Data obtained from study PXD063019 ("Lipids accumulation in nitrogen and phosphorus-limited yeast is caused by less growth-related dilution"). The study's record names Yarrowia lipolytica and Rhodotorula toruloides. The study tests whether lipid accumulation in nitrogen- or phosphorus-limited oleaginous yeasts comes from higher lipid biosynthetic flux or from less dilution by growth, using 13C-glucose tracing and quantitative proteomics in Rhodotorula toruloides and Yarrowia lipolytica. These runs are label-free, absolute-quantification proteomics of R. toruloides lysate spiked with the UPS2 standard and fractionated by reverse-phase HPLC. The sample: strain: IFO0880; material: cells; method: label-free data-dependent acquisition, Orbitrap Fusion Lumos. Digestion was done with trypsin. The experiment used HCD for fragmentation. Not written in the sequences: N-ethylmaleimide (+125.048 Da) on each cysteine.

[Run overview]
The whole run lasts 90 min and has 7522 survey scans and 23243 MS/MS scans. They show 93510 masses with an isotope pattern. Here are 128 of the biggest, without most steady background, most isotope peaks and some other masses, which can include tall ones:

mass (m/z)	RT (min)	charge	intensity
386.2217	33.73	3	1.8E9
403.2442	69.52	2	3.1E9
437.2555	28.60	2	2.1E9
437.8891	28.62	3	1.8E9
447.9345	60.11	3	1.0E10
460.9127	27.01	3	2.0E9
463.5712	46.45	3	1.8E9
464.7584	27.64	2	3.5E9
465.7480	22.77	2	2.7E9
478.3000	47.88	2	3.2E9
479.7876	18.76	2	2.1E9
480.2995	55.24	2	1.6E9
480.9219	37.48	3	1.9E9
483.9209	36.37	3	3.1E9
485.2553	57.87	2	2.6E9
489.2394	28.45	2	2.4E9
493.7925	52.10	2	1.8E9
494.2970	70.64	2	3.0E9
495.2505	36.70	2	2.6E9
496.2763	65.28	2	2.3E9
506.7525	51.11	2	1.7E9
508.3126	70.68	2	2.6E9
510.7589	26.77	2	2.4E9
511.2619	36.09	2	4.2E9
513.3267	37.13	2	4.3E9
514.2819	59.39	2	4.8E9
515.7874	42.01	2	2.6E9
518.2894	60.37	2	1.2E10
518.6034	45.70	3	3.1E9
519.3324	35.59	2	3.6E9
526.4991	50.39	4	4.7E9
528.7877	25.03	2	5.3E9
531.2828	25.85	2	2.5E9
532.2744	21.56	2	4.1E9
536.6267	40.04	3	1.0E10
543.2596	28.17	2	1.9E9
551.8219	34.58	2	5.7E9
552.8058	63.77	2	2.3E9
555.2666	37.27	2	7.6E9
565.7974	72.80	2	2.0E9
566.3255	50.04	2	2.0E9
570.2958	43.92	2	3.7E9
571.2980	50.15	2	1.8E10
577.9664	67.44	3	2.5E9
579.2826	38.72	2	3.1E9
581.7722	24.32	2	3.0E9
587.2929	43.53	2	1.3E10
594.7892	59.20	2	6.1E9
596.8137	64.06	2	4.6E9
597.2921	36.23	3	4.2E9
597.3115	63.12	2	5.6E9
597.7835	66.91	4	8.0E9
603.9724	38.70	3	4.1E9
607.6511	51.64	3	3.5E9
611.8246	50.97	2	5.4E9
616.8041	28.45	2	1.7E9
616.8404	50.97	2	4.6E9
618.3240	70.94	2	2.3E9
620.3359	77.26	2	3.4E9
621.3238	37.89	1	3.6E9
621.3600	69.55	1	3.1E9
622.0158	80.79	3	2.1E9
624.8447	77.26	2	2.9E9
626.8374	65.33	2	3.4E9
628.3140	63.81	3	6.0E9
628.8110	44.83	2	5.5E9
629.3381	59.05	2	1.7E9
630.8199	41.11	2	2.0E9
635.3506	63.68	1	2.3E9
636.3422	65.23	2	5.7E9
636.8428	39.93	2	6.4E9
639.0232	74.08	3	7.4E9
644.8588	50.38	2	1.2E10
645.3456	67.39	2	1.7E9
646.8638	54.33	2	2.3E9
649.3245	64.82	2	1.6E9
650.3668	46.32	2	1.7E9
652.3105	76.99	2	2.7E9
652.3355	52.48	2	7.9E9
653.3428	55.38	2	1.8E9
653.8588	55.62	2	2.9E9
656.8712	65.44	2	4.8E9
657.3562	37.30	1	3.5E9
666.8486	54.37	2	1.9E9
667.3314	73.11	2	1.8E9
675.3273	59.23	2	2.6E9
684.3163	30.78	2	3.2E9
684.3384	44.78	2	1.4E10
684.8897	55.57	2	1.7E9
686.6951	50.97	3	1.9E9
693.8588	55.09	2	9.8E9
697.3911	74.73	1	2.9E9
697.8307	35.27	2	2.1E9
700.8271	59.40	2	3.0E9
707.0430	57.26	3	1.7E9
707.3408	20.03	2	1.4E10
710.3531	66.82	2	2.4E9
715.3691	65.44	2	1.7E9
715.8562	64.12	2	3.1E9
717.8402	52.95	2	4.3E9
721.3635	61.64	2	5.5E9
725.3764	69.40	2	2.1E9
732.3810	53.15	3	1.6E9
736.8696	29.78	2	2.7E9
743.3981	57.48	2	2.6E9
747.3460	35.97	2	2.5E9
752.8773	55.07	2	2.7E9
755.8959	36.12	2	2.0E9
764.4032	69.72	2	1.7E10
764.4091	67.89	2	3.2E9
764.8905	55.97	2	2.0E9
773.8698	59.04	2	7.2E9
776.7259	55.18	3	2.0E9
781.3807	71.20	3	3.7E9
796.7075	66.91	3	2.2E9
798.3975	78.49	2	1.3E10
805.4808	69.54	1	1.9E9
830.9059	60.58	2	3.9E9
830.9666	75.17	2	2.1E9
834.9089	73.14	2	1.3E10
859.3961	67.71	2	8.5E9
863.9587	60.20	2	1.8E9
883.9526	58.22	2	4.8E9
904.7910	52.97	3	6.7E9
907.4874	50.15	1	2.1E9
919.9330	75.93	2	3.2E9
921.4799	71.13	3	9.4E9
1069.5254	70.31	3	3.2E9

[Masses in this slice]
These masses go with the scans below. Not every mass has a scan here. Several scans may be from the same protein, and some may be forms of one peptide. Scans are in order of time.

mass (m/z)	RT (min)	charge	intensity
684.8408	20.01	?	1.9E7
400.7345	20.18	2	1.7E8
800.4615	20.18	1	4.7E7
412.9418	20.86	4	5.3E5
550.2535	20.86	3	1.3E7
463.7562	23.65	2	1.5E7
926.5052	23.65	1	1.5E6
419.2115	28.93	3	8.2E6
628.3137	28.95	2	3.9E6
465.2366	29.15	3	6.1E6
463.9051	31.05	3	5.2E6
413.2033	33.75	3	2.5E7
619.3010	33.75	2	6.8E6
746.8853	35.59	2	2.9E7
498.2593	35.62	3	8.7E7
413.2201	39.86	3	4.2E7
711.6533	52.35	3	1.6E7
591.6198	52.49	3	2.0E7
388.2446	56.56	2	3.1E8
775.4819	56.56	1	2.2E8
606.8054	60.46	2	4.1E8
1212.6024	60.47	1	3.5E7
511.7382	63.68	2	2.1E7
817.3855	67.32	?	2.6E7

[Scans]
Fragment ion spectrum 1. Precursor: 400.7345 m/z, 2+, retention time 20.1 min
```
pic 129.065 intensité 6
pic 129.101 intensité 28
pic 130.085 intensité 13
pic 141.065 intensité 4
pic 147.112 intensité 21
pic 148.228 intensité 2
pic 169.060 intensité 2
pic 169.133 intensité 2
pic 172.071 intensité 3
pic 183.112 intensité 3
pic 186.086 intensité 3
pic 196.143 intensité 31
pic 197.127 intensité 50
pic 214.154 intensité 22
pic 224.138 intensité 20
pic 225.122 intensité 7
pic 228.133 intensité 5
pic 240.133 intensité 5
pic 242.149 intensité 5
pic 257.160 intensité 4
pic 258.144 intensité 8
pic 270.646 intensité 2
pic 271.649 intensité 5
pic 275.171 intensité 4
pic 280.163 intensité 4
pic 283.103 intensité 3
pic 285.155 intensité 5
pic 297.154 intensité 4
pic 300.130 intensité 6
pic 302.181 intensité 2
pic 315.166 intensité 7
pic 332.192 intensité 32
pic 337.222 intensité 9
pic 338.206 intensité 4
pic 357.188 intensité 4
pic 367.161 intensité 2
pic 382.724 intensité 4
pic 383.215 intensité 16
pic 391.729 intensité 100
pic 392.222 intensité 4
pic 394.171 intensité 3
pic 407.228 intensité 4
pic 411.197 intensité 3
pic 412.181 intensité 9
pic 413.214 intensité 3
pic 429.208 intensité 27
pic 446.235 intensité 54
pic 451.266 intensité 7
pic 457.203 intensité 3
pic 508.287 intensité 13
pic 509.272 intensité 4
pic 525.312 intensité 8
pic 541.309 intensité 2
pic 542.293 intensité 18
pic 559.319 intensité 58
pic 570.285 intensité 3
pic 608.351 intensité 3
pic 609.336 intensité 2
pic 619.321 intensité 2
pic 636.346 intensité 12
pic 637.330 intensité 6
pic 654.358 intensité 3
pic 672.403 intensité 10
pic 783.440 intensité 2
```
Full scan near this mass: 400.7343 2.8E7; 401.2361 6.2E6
Peak identities:
* 147.112 = y1
* 275.171 = y2
* 332.192 = y3
* 446.235 = y4
* 559.319 = y5
* 280.163 = y5²⁺
* 672.403 = y6
* 242.149 = b2
* 654.358 = b6
* 129.101 = y1-H2O
* 130.085 = y1-NH3
* 257.160 = y2-H2O
* 258.144 = y2-NH3
* 315.166 = y3-NH3
* 429.208 = y4-NH3
* 542.293 = y5-NH3
* 271.649 = y5-NH3²⁺
* 224.138 = b2-H2O
* 225.122 = b2-NH3
* 337.222 = b3-H2O
* 338.206 = b3-NH3
* 451.266 = b4-H2O
* 508.287 = b5-H2O
* 509.272 = b5-NH3
* 636.346 = b6-H2O
* 637.330 = b6-NH3
* 214.154 = a2
* 391.729 = precursor-H2O²⁺
* 392.222 = precursor-NH3²⁺
* 172.071 = internal NG
* 186.086 = internal GQ
* 228.133 = internal LN
* 285.155 = internal LNG
* 300.130 = internal NGQ
* 413.214 = internal LNGQ
First choice: QLLNGQK (confidence 0.99)
Protein: 60S ribosomal protein l16 (Rt10032_c16g5625, A0A511KMK3)

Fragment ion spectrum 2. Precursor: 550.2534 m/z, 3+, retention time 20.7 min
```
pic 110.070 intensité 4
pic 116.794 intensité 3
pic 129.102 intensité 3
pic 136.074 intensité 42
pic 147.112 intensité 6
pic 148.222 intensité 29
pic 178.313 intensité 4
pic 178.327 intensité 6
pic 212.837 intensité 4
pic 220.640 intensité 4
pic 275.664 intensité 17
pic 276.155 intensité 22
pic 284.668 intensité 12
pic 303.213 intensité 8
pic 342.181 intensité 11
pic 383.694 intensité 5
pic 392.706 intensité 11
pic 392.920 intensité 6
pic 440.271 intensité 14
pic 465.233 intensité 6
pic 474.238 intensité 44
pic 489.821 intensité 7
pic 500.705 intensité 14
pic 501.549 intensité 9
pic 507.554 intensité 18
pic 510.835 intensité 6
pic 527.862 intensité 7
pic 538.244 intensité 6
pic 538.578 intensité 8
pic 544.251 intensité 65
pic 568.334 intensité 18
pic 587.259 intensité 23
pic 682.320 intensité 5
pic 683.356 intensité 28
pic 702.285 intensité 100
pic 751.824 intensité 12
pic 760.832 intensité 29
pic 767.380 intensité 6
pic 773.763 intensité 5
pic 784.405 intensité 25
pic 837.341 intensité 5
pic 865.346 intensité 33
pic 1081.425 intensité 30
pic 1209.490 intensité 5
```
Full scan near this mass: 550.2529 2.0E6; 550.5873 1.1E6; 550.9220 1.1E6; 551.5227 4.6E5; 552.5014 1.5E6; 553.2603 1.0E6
Peak identities:
* 147.112 = y1
* 303.213 = y2
* 440.271 = y3
* 220.640 = y3²⁺
* 568.334 = y4
* 284.668 = y4²⁺
* 683.356 = y5
* 342.181 = y5²⁺
* 784.405 = y6
* 392.706 = y6²⁺
* 474.238 = y7²⁺
* 587.259 = b4
* 702.285 = b5
* 865.346 = b6
* 1081.425 = b8
* 1209.490 = b9
* 751.824 = b11²⁺
* 129.102 = y1-H2O
* 276.155 = y4-NH3²⁺
* 767.380 = y6-NH3
* 465.233 = y7-H2O²⁺
* 544.251 = precursor-H2O³⁺
* 110.070 = Imm-H
* 136.074 = Imm-Y
First choice: REWDDYTDQHRK (confidence 0.99)
Protein: BY PROTMAP: gi|342320550|gb|EGU12490.1| Serine/threonine protein phosphatase PP2A-associated protein [Rhodotorula glutinis ATCC 204091] (FGENESH: predicted gene_7.88, A0A0K3CGX7)

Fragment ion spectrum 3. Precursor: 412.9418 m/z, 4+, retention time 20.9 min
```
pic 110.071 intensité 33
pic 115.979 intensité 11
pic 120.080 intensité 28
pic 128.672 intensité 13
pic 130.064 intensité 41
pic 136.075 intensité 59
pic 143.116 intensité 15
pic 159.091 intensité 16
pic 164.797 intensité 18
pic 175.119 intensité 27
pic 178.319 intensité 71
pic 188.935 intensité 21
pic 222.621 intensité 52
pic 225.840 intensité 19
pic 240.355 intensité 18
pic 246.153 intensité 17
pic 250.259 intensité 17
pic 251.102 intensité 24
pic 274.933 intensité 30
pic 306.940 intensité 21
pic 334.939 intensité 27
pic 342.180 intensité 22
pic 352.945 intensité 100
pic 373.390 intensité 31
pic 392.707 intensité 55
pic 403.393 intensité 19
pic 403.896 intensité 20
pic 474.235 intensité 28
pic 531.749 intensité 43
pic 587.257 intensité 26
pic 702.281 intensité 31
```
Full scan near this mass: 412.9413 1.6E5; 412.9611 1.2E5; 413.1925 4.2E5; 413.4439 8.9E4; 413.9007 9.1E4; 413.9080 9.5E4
The same neutral mass as scan 2, at another charge and at about the same time. The peaks in common include that scan's b4, b5, y5²⁺, y6²⁺ and y7²⁺.
Peak identities:
* 342.180 = y5²⁺
* 392.707 = y6²⁺
* 474.235 = y7²⁺
* 531.749 = y8²⁺
* 587.257 = b4
* 702.281 = b5
* 110.071 = Imm-H
* 136.075 = Imm-Y
* 159.091 = Imm-W
First choice: REWDDYTDQHRK (confidence 0.90)
Protein: BY PROTMAP: gi|342320550|gb|EGU12490.1| Serine/threonine protein phosphatase PP2A-associated protein [Rhodotorula glutinis ATCC 204091] (FGENESH: predicted gene_7.88, A0A0K3CGX7)

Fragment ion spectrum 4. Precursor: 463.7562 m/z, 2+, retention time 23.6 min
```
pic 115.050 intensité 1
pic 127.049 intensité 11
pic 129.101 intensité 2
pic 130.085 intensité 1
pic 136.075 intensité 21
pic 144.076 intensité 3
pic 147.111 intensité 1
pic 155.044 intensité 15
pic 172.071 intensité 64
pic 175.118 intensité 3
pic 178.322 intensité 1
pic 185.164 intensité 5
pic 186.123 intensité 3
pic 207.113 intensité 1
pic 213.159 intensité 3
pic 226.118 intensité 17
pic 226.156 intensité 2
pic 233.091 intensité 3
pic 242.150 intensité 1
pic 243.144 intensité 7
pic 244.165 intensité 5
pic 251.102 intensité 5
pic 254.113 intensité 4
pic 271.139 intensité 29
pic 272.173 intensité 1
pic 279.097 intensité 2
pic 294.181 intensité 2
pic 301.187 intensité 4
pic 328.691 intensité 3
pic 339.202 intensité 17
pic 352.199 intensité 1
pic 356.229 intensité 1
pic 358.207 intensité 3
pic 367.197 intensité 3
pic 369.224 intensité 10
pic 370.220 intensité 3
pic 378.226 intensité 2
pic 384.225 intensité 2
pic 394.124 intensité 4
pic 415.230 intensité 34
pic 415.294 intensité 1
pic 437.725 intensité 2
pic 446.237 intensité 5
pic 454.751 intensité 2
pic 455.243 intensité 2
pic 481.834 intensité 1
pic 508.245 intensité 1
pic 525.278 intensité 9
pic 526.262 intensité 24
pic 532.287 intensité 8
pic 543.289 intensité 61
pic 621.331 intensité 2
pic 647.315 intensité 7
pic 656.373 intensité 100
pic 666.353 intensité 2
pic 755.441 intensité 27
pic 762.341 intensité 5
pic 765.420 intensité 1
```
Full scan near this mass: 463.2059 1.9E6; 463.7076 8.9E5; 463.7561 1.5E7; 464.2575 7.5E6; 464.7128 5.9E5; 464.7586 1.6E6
Peak identities:
* 147.111 = y1
* 244.165 = y2
* 301.187 = y3
* 358.207 = y4
* 415.230 = y5
* 543.289 = y6
* 656.373 = y7
* 328.691 = y7²⁺
* 755.441 = y8
* 378.226 = y8²⁺
* 172.071 = b2
* 271.139 = b3
* 384.225 = b4
* 129.101 = y1-H2O
* 130.085 = y1-NH3
* 226.156 = y2-H2O
* 526.262 = y6-NH3
* 155.044 = b2-NH3
* 254.113 = b3-NH3
* 367.197 = b4-NH3
* 144.076 = a2
* 243.144 = a3
* 356.229 = a4
* 454.751 = precursor-H2O²⁺
* 455.243 = precursor-NH3²⁺
* 115.050 = internal GG
* 185.164 = internal VL-CO
* 213.159 = internal VL
* 242.150 = internal LQ
First choice: GNVLQGGGPK (confidence 0.99)
Protein: BY PROTMAP: gi|342320550|gb|EGU12490.1| Serine/threonine protein phosphatase PP2A-associated protein [Rhodotorula glutinis ATCC 204091] (FGENESH: predicted gene_7.88, A0A0K3CGX7)
Likely interfering peptide: YDDYPPR/2 at m/z 463.21, with y1 175.118, y2 272.173, b2 279.097, y3 369.224, b3 394.124, y4 532.287, y5 647.315, y6 762.341

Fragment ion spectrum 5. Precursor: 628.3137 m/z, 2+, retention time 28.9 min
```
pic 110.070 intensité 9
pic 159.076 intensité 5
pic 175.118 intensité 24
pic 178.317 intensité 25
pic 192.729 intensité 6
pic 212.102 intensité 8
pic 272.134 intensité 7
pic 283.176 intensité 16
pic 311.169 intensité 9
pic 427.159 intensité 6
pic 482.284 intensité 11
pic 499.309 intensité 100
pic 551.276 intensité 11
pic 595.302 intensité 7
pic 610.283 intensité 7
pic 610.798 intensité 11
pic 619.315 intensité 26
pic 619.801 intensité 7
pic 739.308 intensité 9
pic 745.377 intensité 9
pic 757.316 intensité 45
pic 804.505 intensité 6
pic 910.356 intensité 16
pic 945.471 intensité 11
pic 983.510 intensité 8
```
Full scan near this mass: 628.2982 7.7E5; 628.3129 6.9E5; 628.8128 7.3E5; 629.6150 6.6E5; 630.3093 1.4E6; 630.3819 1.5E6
Peak identities:
* 175.118 = y1
* 499.309 = y4
* 745.377 = y6
* 551.276 = y10²⁺
* 212.102 = b3
* 311.169 = b4
* 757.316 = b8
* 482.284 = y4-NH3
* 739.308 = b8-H2O
* 283.176 = a4
* 619.801 = precursor-NH3²⁺
First choice: GPGVAEMDPARR (confidence 0.99)
Protein: BY PROTMAP: gi|342320550|gb|EGU12490.1| Serine/threonine protein phosphatase PP2A-associated protein [Rhodotorula glutinis ATCC 204091] (FGENESH: predicted gene_7.88, A0A0K3CGX7)

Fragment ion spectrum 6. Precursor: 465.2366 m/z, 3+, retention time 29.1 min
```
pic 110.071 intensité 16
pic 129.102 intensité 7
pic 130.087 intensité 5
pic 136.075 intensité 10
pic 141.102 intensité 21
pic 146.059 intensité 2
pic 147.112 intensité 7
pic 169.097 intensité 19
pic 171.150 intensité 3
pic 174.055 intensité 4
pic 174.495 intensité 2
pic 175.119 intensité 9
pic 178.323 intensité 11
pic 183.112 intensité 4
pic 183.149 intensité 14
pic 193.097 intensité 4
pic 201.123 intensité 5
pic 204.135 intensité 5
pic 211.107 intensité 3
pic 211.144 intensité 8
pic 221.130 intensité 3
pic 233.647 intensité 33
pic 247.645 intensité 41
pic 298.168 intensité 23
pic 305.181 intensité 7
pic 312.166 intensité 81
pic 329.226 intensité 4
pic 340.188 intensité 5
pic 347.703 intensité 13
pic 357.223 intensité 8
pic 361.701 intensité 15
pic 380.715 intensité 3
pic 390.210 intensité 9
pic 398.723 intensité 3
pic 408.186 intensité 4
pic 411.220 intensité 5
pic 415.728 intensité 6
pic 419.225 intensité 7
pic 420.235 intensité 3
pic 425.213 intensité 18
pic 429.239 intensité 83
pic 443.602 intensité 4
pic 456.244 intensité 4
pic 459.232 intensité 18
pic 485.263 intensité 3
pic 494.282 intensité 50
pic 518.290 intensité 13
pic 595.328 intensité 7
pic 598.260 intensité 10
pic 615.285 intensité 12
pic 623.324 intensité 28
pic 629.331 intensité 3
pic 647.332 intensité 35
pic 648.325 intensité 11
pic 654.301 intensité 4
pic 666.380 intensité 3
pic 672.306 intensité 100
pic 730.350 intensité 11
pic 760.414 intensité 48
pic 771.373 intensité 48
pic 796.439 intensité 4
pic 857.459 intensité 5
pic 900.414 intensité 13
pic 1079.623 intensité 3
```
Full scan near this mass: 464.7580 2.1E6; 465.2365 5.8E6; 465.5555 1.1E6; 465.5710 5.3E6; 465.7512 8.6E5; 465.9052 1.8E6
Peak identities:
* 175.119 = y1
* 425.213 = y3
* 615.285 = y4
* 672.306 = y5
* 771.373 = y6
* 900.414 = y7
* 357.223 = b3
* 494.282 = b4
* 247.645 = b4²⁺
* 623.324 = b5
* 312.166 = b5²⁺
* 361.701 = b6²⁺
* 390.210 = b7²⁺
* 408.186 = y3-NH3
* 598.260 = y4-NH3
* 654.301 = y5-H2O
* 329.226 = a3
* 595.328 = a5
* 459.232 = precursor-H2O³⁺
* 183.112 = internal LS-H2O
* 201.123 = internal LS
* 110.071 = Imm-H
* 136.075 = Imm-Y
First choice: RLSHEVGW(+3.99)SYR (confidence 0.90)
Protein: 60S ribosomal protein l16 (Rt10032_c16g5625, A0A511KMK3)

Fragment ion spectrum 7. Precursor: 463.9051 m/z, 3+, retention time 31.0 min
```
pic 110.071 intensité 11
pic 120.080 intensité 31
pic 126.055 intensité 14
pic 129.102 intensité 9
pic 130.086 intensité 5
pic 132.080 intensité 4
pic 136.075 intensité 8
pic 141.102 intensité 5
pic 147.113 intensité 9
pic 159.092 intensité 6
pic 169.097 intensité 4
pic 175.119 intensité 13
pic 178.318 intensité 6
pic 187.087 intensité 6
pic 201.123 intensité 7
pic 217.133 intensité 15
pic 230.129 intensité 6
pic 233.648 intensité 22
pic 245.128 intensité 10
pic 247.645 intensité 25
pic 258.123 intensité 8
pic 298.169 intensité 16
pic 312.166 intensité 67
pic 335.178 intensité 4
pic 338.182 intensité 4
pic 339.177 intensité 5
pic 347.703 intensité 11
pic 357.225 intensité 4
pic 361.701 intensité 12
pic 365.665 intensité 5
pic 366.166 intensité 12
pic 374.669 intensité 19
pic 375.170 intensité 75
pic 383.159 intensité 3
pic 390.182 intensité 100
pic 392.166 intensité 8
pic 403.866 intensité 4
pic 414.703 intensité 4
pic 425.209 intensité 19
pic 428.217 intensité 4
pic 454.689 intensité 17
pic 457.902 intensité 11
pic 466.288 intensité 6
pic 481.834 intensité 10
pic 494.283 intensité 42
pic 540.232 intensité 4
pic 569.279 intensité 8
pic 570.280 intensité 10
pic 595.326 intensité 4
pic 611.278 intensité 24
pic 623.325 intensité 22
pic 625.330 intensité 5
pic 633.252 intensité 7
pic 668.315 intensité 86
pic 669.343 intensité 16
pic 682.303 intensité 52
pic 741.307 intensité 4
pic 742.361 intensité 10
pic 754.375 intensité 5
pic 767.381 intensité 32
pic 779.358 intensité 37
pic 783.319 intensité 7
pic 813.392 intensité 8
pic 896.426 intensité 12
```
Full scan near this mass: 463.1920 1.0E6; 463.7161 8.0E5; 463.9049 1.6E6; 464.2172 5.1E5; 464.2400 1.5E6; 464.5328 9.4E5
Against scan 6, this peptide measures about 3.99 Da lighter. Shared peaks include that scan's b3, b4, b4²⁺, b5, b5²⁺, b6²⁺, y1 and y3. Moved by the same mass: scan 6's y5 to 668.315, y6 to 767.381, y7 to 896.426.
Peak identities:
* 175.119 = y1
* 338.182 = y2
* 425.209 = y3
* 668.315 = y5
* 767.381 = y6
* 896.426 = y7
* 357.225 = b3
* 494.283 = b4
* 247.645 = b4²⁺
* 623.325 = b5
* 312.166 = b5²⁺
* 361.701 = b6²⁺
* 466.288 = a4
* 595.326 = a5
* 457.902 = precursor-H2O³⁺
* 110.071 = Imm-H
* 136.075 = Imm-Y
* 159.092 = Imm-W
First choice: RLSHEVGWSYR (confidence 0.99)
Protein: 60S ribosomal protein l16 (Rt10032_c16g5625, A0A511KMK3)

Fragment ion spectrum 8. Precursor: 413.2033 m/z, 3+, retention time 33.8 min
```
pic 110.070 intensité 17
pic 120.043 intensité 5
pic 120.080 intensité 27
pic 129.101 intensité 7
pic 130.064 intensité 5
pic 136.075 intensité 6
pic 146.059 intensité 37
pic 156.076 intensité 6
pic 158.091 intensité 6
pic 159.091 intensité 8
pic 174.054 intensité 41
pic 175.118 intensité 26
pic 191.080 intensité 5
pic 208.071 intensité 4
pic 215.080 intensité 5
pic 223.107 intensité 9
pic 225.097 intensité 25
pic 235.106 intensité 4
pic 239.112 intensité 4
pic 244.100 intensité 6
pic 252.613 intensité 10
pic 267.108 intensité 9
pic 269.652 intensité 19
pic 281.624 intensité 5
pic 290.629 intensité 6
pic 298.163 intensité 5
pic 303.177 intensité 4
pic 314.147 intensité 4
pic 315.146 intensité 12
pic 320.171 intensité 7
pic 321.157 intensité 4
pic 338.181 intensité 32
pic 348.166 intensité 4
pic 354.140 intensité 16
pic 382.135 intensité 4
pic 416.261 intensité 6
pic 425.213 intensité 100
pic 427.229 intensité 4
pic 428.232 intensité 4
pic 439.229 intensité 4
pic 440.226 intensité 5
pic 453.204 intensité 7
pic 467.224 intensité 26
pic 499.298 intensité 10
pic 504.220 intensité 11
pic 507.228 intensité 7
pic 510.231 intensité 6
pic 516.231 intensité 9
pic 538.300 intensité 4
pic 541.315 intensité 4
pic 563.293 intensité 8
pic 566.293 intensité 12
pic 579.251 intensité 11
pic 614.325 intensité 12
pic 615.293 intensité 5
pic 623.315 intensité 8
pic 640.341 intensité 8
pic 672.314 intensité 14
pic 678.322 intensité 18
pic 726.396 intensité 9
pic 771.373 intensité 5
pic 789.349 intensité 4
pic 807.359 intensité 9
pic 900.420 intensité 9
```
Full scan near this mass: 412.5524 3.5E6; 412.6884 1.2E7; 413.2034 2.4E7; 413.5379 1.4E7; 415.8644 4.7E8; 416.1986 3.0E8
Against scan 6, the neutral mass is about 156.10 Da lighter. Recurring here: scan 6's y1, y3, y4, y5 and y6. Moved by the same mass: scan 6's b4 to 338.181 (b3 here), b5 to 467.224 (b4 here).
Peak identities:
* 175.118 = y1
* 425.213 = y3
* 615.293 = y4
* 672.314 = y5
* 771.373 = y6
* 338.181 = b3
* 467.224 = b4
* 566.293 = b5
* 623.315 = b6
* 900.420 = b8
* 158.091 = y1-NH3
* 321.157 = y2-NH3
* 320.171 = b3-H2O
* 439.229 = a4
* 538.300 = a5
* 354.140 = internal SHE
* 110.070 = Imm-H
* 136.075 = Imm-Y
* 159.091 = Imm-W
First choice: LSHEVGW(+3.99)SYR (confidence 0.90)
Protein: 60S ribosomal protein l16 (Rt10032_c16g5625, A0A511KMK3)

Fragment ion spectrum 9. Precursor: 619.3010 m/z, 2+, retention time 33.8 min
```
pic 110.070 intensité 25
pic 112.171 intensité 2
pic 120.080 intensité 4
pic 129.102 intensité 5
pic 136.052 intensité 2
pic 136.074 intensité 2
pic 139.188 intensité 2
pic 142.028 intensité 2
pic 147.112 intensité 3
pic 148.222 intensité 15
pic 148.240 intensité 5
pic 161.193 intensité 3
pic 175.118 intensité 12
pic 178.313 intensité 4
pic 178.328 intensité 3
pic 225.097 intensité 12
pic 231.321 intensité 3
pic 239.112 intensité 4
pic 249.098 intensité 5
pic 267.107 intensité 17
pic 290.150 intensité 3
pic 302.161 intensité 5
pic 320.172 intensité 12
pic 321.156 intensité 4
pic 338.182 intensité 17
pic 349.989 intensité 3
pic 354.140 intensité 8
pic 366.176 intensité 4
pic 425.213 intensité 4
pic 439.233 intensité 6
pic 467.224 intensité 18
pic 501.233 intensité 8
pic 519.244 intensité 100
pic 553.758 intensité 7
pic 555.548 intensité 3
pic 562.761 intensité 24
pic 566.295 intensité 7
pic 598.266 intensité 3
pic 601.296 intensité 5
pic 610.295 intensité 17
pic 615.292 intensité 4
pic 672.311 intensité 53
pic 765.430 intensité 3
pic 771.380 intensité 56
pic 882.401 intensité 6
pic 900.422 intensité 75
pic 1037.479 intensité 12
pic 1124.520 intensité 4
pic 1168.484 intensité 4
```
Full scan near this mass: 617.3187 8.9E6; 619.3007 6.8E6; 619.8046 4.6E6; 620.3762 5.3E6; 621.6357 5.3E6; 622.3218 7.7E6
The same neutral mass as scan 8, at another charge and at about the same time. The peaks in common include scan 8's b4, b5, b8, y1, y3, y4, y5 and y6.
Peak identities:
* 175.118 = y1
* 425.213 = y3
* 615.292 = y4
* 672.311 = y5
* 771.380 = y6
* 1037.479 = y8
* 519.244 = y8²⁺
* 1124.520 = y9
* 562.761 = y9²⁺
* 338.182 = b3
* 467.224 = b4
* 566.295 = b5
* 900.422 = b8
* 321.156 = y2-NH3
* 598.266 = y4-NH3
* 553.758 = y9-H2O²⁺
* 320.172 = b3-H2O
* 882.401 = b8-H2O
* 439.233 = a4
* 610.295 = precursor-H2O²⁺
* 225.097 = internal SH
* 239.112 = internal HE-CO
* 249.098 = internal HE-H2O
* 267.107 = internal HE
* 354.140 = internal SHE
* 366.176 = internal HEV
* 110.070 = Imm-H
* 136.074 = Imm-Y
First choice: LSHEVGW(+3.99)SYR (confidence 0.85); other (confidence 0.15)
Protein: 60S ribosomal protein l16 (Rt10032_c16g5625, A0A511KMK3)

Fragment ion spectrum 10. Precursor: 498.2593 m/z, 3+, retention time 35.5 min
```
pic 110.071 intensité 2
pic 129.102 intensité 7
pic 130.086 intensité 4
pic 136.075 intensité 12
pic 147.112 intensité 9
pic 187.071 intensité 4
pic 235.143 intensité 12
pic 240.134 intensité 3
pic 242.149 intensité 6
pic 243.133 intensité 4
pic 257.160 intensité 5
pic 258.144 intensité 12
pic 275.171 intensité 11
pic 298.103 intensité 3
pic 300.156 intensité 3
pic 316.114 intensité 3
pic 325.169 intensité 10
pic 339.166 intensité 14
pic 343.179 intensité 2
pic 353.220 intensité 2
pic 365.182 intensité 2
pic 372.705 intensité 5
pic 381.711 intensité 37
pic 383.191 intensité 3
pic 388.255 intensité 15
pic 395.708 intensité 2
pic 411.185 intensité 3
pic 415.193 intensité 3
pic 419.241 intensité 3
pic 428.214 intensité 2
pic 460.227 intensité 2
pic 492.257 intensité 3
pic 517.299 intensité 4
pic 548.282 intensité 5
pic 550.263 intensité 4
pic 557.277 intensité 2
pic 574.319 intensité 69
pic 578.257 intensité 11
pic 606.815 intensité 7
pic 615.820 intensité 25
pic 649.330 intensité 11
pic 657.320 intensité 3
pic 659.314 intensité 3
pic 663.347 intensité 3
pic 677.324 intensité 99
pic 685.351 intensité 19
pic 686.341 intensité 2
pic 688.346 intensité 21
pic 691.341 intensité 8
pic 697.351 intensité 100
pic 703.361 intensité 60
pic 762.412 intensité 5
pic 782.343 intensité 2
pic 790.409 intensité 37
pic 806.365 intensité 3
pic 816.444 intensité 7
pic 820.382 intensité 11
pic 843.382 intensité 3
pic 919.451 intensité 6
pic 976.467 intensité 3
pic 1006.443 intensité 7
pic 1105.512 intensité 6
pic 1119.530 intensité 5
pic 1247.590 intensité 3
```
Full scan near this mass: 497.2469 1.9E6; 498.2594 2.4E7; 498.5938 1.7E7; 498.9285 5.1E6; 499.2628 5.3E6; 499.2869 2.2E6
Peak identities:
* 147.112 = y1
* 275.171 = y2
* 388.255 = y3
* 517.299 = y4
* 574.319 = y5
* 703.361 = y6
* 816.444 = y7
* 615.820 = y10²⁺
* 697.351 = y11²⁺
* 419.241 = b3
* 548.282 = b4
* 677.324 = b5
* 339.166 = b5²⁺
* 790.409 = b6
* 395.708 = b6²⁺
* 919.451 = b7
* 460.227 = b7²⁺
* 976.467 = b8
* 1105.512 = b9
* 129.102 = y1-H2O
* 130.086 = y1-NH3
* 257.160 = y2-H2O
* 258.144 = y2-NH3
* 685.351 = y6-H2O
* 686.341 = y6-NH3
* 343.179 = y6-H2O²⁺
* 606.815 = y10-H2O²⁺
* 688.346 = y11-H2O²⁺
* 659.314 = b5-H2O
* 235.143 = a2
* 649.330 = a5
* 762.412 = a6
* 492.257 = precursor-H2O³⁺
* 187.071 = internal EG
* 242.149 = internal LQ
* 243.133 = internal EI
* 298.103 = internal EGE-H2O
* 300.156 = internal IEG
* 316.114 = internal EGE
* 415.193 = internal REE
* 428.214 = internal GELQ
* 578.257 = internal YREE
* 136.075 = Imm-Y
First choice: VYREEIEGELQK (confidence 0.99)
Protein: Pyridoxal phosphate-dependent transferase (FGENESH: predicted gene_3.4, A0A0K3CAL6)

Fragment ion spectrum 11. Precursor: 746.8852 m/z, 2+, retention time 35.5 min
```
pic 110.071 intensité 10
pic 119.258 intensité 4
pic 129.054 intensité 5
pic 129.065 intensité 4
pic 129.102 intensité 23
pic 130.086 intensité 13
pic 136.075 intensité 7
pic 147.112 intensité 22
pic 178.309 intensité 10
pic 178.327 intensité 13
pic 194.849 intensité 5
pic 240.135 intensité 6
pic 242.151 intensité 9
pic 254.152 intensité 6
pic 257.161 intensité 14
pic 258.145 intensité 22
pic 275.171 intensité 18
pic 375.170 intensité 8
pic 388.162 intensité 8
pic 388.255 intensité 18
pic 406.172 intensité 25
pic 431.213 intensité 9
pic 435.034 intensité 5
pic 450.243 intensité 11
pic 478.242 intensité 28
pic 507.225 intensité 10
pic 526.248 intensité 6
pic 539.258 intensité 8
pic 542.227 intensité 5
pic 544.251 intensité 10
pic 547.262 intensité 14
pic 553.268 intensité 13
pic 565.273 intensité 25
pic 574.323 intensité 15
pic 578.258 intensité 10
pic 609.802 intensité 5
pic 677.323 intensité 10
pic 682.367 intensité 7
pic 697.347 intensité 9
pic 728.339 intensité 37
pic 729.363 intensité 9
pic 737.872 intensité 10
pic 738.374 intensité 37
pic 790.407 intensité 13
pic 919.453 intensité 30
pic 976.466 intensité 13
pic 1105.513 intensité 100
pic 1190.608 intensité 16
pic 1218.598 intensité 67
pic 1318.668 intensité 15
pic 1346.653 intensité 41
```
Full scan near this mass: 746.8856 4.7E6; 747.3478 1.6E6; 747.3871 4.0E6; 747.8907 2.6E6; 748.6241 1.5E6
The same neutral mass as scan 10, at another charge and at about the same time. Recurring here: scan 10's b7, b8, b9, y1, y2, y3, y5 and y11²⁺.
Peak identities:
* 147.112 = y1
* 275.171 = y2
* 388.255 = y3
* 574.323 = y5
* 697.347 = y11²⁺
* 677.323 = b5
* 790.407 = b6
* 919.453 = b7
* 976.466 = b8
* 1105.513 = b9
* 1218.598 = b10
* 609.802 = b10²⁺
* 1346.653 = b11
* 129.102 = y1-H2O
* 130.086 = y1-NH3
* 257.161 = y2-H2O
* 258.145 = y2-NH3
* 544.251 = b9-H2O²⁺
* 1190.608 = a10
* 1318.668 = a11
* 737.872 = precursor-H2O²⁺
* 738.374 = precursor-NH3²⁺
* 242.151 = internal LQ
* 578.258 = internal YREE
* 136.075 = Imm-Y
First choice: VYREEIEGELQK (confidence 0.99)
Protein: Pyridoxal phosphate-dependent transferase (FGENESH: predicted gene_3.4, A0A0K3CAL6)

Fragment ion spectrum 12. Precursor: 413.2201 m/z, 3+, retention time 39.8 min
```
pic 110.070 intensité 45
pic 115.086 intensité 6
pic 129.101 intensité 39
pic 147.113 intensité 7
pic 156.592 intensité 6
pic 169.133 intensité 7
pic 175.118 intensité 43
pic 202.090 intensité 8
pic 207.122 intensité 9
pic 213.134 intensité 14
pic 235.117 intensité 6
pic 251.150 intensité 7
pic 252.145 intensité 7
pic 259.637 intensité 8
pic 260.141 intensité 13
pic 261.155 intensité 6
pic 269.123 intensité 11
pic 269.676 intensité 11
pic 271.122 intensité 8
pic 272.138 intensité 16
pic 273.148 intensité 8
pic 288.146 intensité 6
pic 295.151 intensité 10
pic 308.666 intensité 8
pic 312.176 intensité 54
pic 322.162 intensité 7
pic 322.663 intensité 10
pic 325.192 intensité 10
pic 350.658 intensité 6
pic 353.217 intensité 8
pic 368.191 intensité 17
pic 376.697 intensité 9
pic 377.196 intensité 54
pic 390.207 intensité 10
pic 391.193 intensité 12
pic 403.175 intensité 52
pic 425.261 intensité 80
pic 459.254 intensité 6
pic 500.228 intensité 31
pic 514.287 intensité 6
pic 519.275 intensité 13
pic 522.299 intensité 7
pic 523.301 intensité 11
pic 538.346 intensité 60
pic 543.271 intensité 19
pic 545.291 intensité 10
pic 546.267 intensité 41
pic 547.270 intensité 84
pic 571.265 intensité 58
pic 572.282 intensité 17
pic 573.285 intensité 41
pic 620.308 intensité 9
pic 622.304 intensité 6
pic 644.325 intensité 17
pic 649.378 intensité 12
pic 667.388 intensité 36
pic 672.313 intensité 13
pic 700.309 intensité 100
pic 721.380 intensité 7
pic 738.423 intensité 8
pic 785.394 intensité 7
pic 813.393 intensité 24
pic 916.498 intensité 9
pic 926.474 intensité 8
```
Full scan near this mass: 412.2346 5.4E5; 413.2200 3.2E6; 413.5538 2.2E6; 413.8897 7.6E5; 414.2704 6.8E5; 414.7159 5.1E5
Peak identities:
* 175.118 = y1
* 312.176 = y2
* 156.592 = y2²⁺
* 425.261 = y3
* 213.134 = y3²⁺
* 538.346 = y4
* 269.676 = y4²⁺
* 667.388 = y5
* 738.423 = y6
* 288.146 = b2
* 403.175 = b3
* 202.090 = b3²⁺
* 500.228 = b4
* 571.265 = b5
* 700.309 = b6
* 350.658 = b6²⁺
* 813.393 = b7
* 926.474 = b8
* 295.151 = y2-NH3
* 649.378 = y5-H2O
* 325.192 = y5-H2O²⁺
* 545.291 = y9-NH3²⁺
* 271.122 = b2-NH3
* 543.271 = a5
* 672.313 = a6
* 785.394 = a7
* 251.150 = internal LH
* 110.070 = Imm-H
First choice: MRDPAELLHR (confidence 0.99)
Protein: Ribose-5-phosphate isomerase (FGENESH: predicted gene_3.472, A0A0K3CC83)

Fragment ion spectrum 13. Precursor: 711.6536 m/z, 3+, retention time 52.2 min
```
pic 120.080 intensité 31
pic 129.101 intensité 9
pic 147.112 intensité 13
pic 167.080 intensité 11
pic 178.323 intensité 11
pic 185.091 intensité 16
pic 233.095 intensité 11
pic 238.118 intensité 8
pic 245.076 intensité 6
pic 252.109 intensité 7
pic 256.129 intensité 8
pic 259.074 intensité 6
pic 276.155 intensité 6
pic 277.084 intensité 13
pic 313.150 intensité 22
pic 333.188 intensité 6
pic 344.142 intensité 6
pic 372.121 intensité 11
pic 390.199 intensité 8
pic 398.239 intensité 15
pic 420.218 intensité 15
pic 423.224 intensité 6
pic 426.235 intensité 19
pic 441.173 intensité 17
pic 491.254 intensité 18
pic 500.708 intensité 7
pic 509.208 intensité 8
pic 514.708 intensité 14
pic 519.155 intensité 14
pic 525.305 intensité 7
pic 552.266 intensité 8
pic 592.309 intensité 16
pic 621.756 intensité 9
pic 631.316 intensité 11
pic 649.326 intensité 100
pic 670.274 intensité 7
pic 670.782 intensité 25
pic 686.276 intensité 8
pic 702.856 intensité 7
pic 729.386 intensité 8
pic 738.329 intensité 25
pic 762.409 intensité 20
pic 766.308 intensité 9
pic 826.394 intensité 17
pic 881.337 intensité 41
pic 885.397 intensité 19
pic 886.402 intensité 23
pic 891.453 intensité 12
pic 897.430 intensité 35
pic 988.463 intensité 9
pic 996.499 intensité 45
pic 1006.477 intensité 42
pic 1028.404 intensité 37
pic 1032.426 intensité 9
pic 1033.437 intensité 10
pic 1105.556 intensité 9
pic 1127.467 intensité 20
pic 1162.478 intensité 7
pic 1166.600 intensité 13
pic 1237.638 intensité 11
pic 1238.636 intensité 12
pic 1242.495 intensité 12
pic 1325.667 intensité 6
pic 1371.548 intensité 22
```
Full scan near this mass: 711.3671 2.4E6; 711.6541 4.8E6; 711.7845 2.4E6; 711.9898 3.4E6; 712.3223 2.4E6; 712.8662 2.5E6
Peak identities:
* 333.188 = y3
* 420.218 = y4
* 491.254 = y5
* 592.309 = y6
* 649.326 = y7
* 762.409 = y8
* 891.453 = y9
* 1006.477 = y10
* 1105.556 = y11
* 252.109 = b2
* 509.208 = b5
* 766.308 = b7
* 881.337 = b8
* 441.173 = b8²⁺
* 1028.404 = b9
* 514.708 = b9²⁺
* 1127.467 = b10
* 1242.495 = b11
* 621.756 = b11²⁺
* 1371.548 = b12
* 686.276 = b12²⁺
* 631.316 = y7-H2O
* 988.463 = y10-H2O
* 245.076 = internal DE
* 344.142 = internal VDE
* 120.080 = Imm-F
First choice: NHGAEEQDFVDEIGTASGTR (confidence 0.99)
Protein: BY PROTMAP: gi|342320550|gb|EGU12490.1| Serine/threonine protein phosphatase PP2A-associated protein [Rhodotorula glutinis ATCC 204091] (FGENESH: predicted gene_7.88, A0A0K3CGX7)
Likely interfering peptide: EMEM(+15.99)FGEEFEK/2 at m/z 711.28, with y1 147.112, y2 276.155, y3 423.224, y4 552.266, y6 738.329, y7 885.397, y8 1032.426

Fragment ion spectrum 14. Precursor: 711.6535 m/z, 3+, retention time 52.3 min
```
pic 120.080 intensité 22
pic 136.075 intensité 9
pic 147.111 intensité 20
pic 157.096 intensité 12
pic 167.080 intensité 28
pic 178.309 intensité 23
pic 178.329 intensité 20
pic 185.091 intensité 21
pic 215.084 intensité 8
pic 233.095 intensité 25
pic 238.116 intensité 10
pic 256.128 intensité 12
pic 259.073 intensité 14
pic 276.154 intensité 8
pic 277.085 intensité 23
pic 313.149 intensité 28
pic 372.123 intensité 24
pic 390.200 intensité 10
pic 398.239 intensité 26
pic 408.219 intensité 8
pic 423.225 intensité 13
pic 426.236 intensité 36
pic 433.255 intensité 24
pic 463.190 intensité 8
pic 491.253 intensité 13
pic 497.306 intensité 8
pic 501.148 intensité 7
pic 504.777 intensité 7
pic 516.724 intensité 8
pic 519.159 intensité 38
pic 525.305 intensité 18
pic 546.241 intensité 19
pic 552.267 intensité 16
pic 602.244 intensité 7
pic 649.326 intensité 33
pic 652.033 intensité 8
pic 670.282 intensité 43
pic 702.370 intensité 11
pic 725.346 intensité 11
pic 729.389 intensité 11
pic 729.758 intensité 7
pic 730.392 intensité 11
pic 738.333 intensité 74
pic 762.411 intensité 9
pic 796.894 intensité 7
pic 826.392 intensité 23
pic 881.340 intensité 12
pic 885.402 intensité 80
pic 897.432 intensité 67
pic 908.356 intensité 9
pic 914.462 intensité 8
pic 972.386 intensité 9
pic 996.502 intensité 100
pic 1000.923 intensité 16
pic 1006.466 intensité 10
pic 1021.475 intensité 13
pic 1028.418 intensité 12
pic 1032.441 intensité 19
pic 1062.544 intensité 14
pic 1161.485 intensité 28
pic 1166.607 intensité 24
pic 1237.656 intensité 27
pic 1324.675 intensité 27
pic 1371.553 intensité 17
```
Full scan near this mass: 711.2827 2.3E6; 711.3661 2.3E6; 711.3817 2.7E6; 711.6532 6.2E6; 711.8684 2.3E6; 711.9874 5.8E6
Same precursor as scan 13 and at about the same time. The peaks in common include scan 13's b8, b9, b12, y5, y7, y8 and y10.
Peak identities:
* 491.253 = y5
* 649.326 = y7
* 762.411 = y8
* 1006.466 = y10
* 881.340 = b8
* 1028.418 = b9
* 1371.553 = b12
* 120.080 = Imm-F
First choice: NHGAEEQDFVDEIGTASGTR (confidence 0.90)
Protein: BY PROTMAP: gi|342320550|gb|EGU12490.1| Serine/threonine protein phosphatase PP2A-associated protein [Rhodotorula glutinis ATCC 204091] (FGENESH: predicted gene_7.88, A0A0K3CGX7)
Likely interfering peptide: EMEM(+15.99)FGEEFEK/2 at m/z 711.28, with y1 147.111, y2 276.154, y3 423.225, y4 552.267, y6 738.333, y7 885.402, y8 1032.441, y9 1161.485

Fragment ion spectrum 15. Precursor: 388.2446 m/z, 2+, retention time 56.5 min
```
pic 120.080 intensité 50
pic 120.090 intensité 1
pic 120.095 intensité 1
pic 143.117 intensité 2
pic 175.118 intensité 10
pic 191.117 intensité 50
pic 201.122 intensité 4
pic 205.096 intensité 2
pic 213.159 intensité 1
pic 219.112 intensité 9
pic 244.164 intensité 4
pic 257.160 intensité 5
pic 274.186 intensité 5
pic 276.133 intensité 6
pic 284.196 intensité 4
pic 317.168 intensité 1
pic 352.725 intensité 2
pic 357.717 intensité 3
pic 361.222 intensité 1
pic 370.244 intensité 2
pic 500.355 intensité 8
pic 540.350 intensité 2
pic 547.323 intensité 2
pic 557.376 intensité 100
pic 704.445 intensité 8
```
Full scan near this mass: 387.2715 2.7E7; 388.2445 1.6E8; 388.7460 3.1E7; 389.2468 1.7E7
Peak identities:
* 175.118 = y1
* 274.186 = y2
* 500.355 = y4
* 557.376 = y5
* 704.445 = y6
* 352.725 = y6²⁺
* 219.112 = b2
* 276.133 = b3
* 257.160 = y2-NH3
* 370.244 = y3-NH3
* 540.350 = y5-NH3
* 191.117 = a2
* 205.096 = internal FG
* 213.159 = internal IV
* 284.196 = internal GLI
* 120.080 = Imm-F
First choice: AFGLIVR (confidence 0.95)
Protein: BY PROTMAP: gi|472588468|gb|EMS25940.1| poly(RC)-binding protein 2/3/4 [Rhodosporidium toruloides NP11] gi|647396260|emb|CDR38284.1| RHTO0S03e07580g1_1 [Rhodosporidium toruloides] (FGENESH: predicted gene_1.556, A0A0K3C869)

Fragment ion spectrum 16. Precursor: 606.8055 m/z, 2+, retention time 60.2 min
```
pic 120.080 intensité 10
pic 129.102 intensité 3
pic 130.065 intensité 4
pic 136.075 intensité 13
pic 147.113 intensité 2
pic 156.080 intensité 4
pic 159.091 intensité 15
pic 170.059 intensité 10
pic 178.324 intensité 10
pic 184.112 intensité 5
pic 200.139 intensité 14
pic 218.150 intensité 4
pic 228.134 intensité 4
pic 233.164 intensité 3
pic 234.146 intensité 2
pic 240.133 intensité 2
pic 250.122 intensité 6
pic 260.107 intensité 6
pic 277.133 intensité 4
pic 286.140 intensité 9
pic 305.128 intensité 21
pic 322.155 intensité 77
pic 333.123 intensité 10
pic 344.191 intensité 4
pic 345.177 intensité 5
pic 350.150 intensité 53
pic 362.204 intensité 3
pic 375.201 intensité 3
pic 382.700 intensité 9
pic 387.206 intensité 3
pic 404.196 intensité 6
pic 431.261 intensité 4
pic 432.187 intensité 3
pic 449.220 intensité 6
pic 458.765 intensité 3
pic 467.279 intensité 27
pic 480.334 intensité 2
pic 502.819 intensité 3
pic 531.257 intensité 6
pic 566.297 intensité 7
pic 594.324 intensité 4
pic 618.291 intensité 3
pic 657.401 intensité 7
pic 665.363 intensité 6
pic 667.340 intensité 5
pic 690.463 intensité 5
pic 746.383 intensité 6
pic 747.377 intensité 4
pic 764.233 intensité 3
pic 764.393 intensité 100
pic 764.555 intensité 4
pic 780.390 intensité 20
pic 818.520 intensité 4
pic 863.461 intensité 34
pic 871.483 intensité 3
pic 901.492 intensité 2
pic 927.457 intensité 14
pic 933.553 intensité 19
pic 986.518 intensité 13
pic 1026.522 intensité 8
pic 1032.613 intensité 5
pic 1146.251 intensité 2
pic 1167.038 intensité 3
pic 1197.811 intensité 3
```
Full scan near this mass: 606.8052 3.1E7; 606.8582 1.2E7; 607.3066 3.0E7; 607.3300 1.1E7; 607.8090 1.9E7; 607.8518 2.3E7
Peak identities:
* 147.113 = y1
* 234.146 = y2
* 362.204 = y3
* 566.297 = y5
* 667.340 = y6
* 764.393 = y7
* 382.700 = y7²⁺
* 863.461 = y8
* 1026.522 = y9
* 350.150 = b2
* 449.220 = b3
* 129.102 = y1-H2O
* 344.191 = y3-H2O
* 345.177 = y3-NH3
* 746.383 = y7-H2O
* 322.155 = a2
* 531.257 = internal PTGFQ
* 618.291 = internal PTGFQS
* 120.080 = Imm-F
* 136.075 = Imm-Y
* 159.091 = Imm-W
First choice: WYVPTGFQSK (confidence 0.99)
Protein: Ribose-5-phosphate isomerase (FGENESH: predicted gene_3.472, A0A0K3CC83)
Likely interfering peptide: GDLFDAYNVAK/2 at m/z 606.80, with y2 218.150, b3 286.140, y4 431.261, y5 594.324, y6 665.363, y7 780.390, y8 927.457

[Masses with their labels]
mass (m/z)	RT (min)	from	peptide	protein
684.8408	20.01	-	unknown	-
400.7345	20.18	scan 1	QLLNGQK	60S ribosomal protein l16 (A0A511KMK3)
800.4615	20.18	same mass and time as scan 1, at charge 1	QLLNGQK	60S ribosomal protein l16 (A0A511KMK3)
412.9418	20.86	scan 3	REWDDYTDQHRK	BY PROTMAP: gi|342320550|gb|EGU12490.1| Serine/threonine protein phosphatase PP2A-associated protein [Rhodotorula glutinis ATCC 204091] (A0A0K3CGX7)
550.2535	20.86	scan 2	REWDDYTDQHRK	BY PROTMAP: gi|342320550|gb|EGU12490.1| Serine/threonine protein phosphatase PP2A-associated protein [Rhodotorula glutinis ATCC 204091] (A0A0K3CGX7)
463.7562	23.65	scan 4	GNVLQGGGPK	BY PROTMAP: gi|342320550|gb|EGU12490.1| Serine/threonine protein phosphatase PP2A-associated protein [Rhodotorula glutinis ATCC 204091] (A0A0K3CGX7)
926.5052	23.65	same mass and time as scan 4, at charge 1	GNVLQGGGPK	BY PROTMAP: gi|342320550|gb|EGU12490.1| Serine/threonine protein phosphatase PP2A-associated protein [Rhodotorula glutinis ATCC 204091] (A0A0K3CGX7)
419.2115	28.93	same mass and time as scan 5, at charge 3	GPGVAEMDPARR	BY PROTMAP: gi|342320550|gb|EGU12490.1| Serine/threonine protein phosphatase PP2A-associated protein [Rhodotorula glutinis ATCC 204091] (A0A0K3CGX7)
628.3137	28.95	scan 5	GPGVAEMDPARR	BY PROTMAP: gi|342320550|gb|EGU12490.1| Serine/threonine protein phosphatase PP2A-associated protein [Rhodotorula glutinis ATCC 204091] (A0A0K3CGX7)
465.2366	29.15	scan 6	RLSHEVGW(+3.99)SYR	60S ribosomal protein l16 (A0A511KMK3)
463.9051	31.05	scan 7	RLSHEVGWSYR	60S ribosomal protein l16 (A0A511KMK3)
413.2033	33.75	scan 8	LSHEVGW(+3.99)SYR	60S ribosomal protein l16 (A0A511KMK3)
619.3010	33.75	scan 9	LSHEVGW(+3.99)SYR	60S ribosomal protein l16 (A0A511KMK3)
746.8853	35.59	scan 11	VYREEIEGELQK	Pyridoxal phosphate-dependent transferase (A0A0K3CAL6)
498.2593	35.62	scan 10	VYREEIEGELQK	Pyridoxal phosphate-dependent transferase (A0A0K3CAL6)
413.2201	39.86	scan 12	MRDPAELLHR	Ribose-5-phosphate isomerase (A0A0K3CC83)
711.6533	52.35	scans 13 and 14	NHGAEEQDFVDEIGTASGTR	BY PROTMAP: gi|342320550|gb|EGU12490.1| Serine/threonine protein phosphatase PP2A-associated protein [Rhodotorula glutinis ATCC 204091] (A0A0K3CGX7)
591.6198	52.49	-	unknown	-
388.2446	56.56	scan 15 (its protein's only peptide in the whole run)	AFGLIVR	BY PROTMAP: gi|472588468|gb|EMS25940.1| poly(RC)-binding protein 2/3/4 [Rhodosporidium toruloides NP11] gi|647396260|emb|CDR38284.1| RHTO0S03e07580g1_1 [Rhodosporidium toruloides] (A0A0K3C869) (rests on one peptide)
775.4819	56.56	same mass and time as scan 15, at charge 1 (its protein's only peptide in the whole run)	AFGLIVR	BY PROTMAP: gi|472588468|gb|EMS25940.1| poly(RC)-binding protein 2/3/4 [Rhodosporidium toruloides NP11] gi|647396260|emb|CDR38284.1| RHTO0S03e07580g1_1 [Rhodosporidium toruloides] (A0A0K3C869) (rests on one peptide)
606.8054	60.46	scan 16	WYVPTGFQSK	Ribose-5-phosphate isomerase (A0A0K3CC83)
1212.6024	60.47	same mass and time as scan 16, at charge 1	WYVPTGFQSK	Ribose-5-phosphate isomerase (A0A0K3CC83)
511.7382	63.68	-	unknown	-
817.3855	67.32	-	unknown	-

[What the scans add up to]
- Scans 1, 6, 7, 8 and 9: 3 peptides of 60S ribosomal protein l16 (Rt10032_c16g5625, A0A511KMK3). These scans cover residues 34-40 and 160-170 of its 220 residues.
- Scans 2, 3, 4, 5, 13 and 14: 4 peptides of BY PROTMAP: gi|342320550|gb|EGU12490.1| Serine/threonine protein phosphatase PP2A-associated protein [Rhodotorula glutinis ATCC 204091] (FGENESH: predicted gene_7.88, A0A0K3CGX7). These scans cover residues 130-141, 352-361, 397-408 and 646-665 of its 795 residues.
- Scans 12 and 16: 2 peptides of Ribose-5-phosphate isomerase (FGENESH: predicted gene_3.472, A0A0K3CC83). These scans cover residues 130-139 and 270-279 of its 335 residues.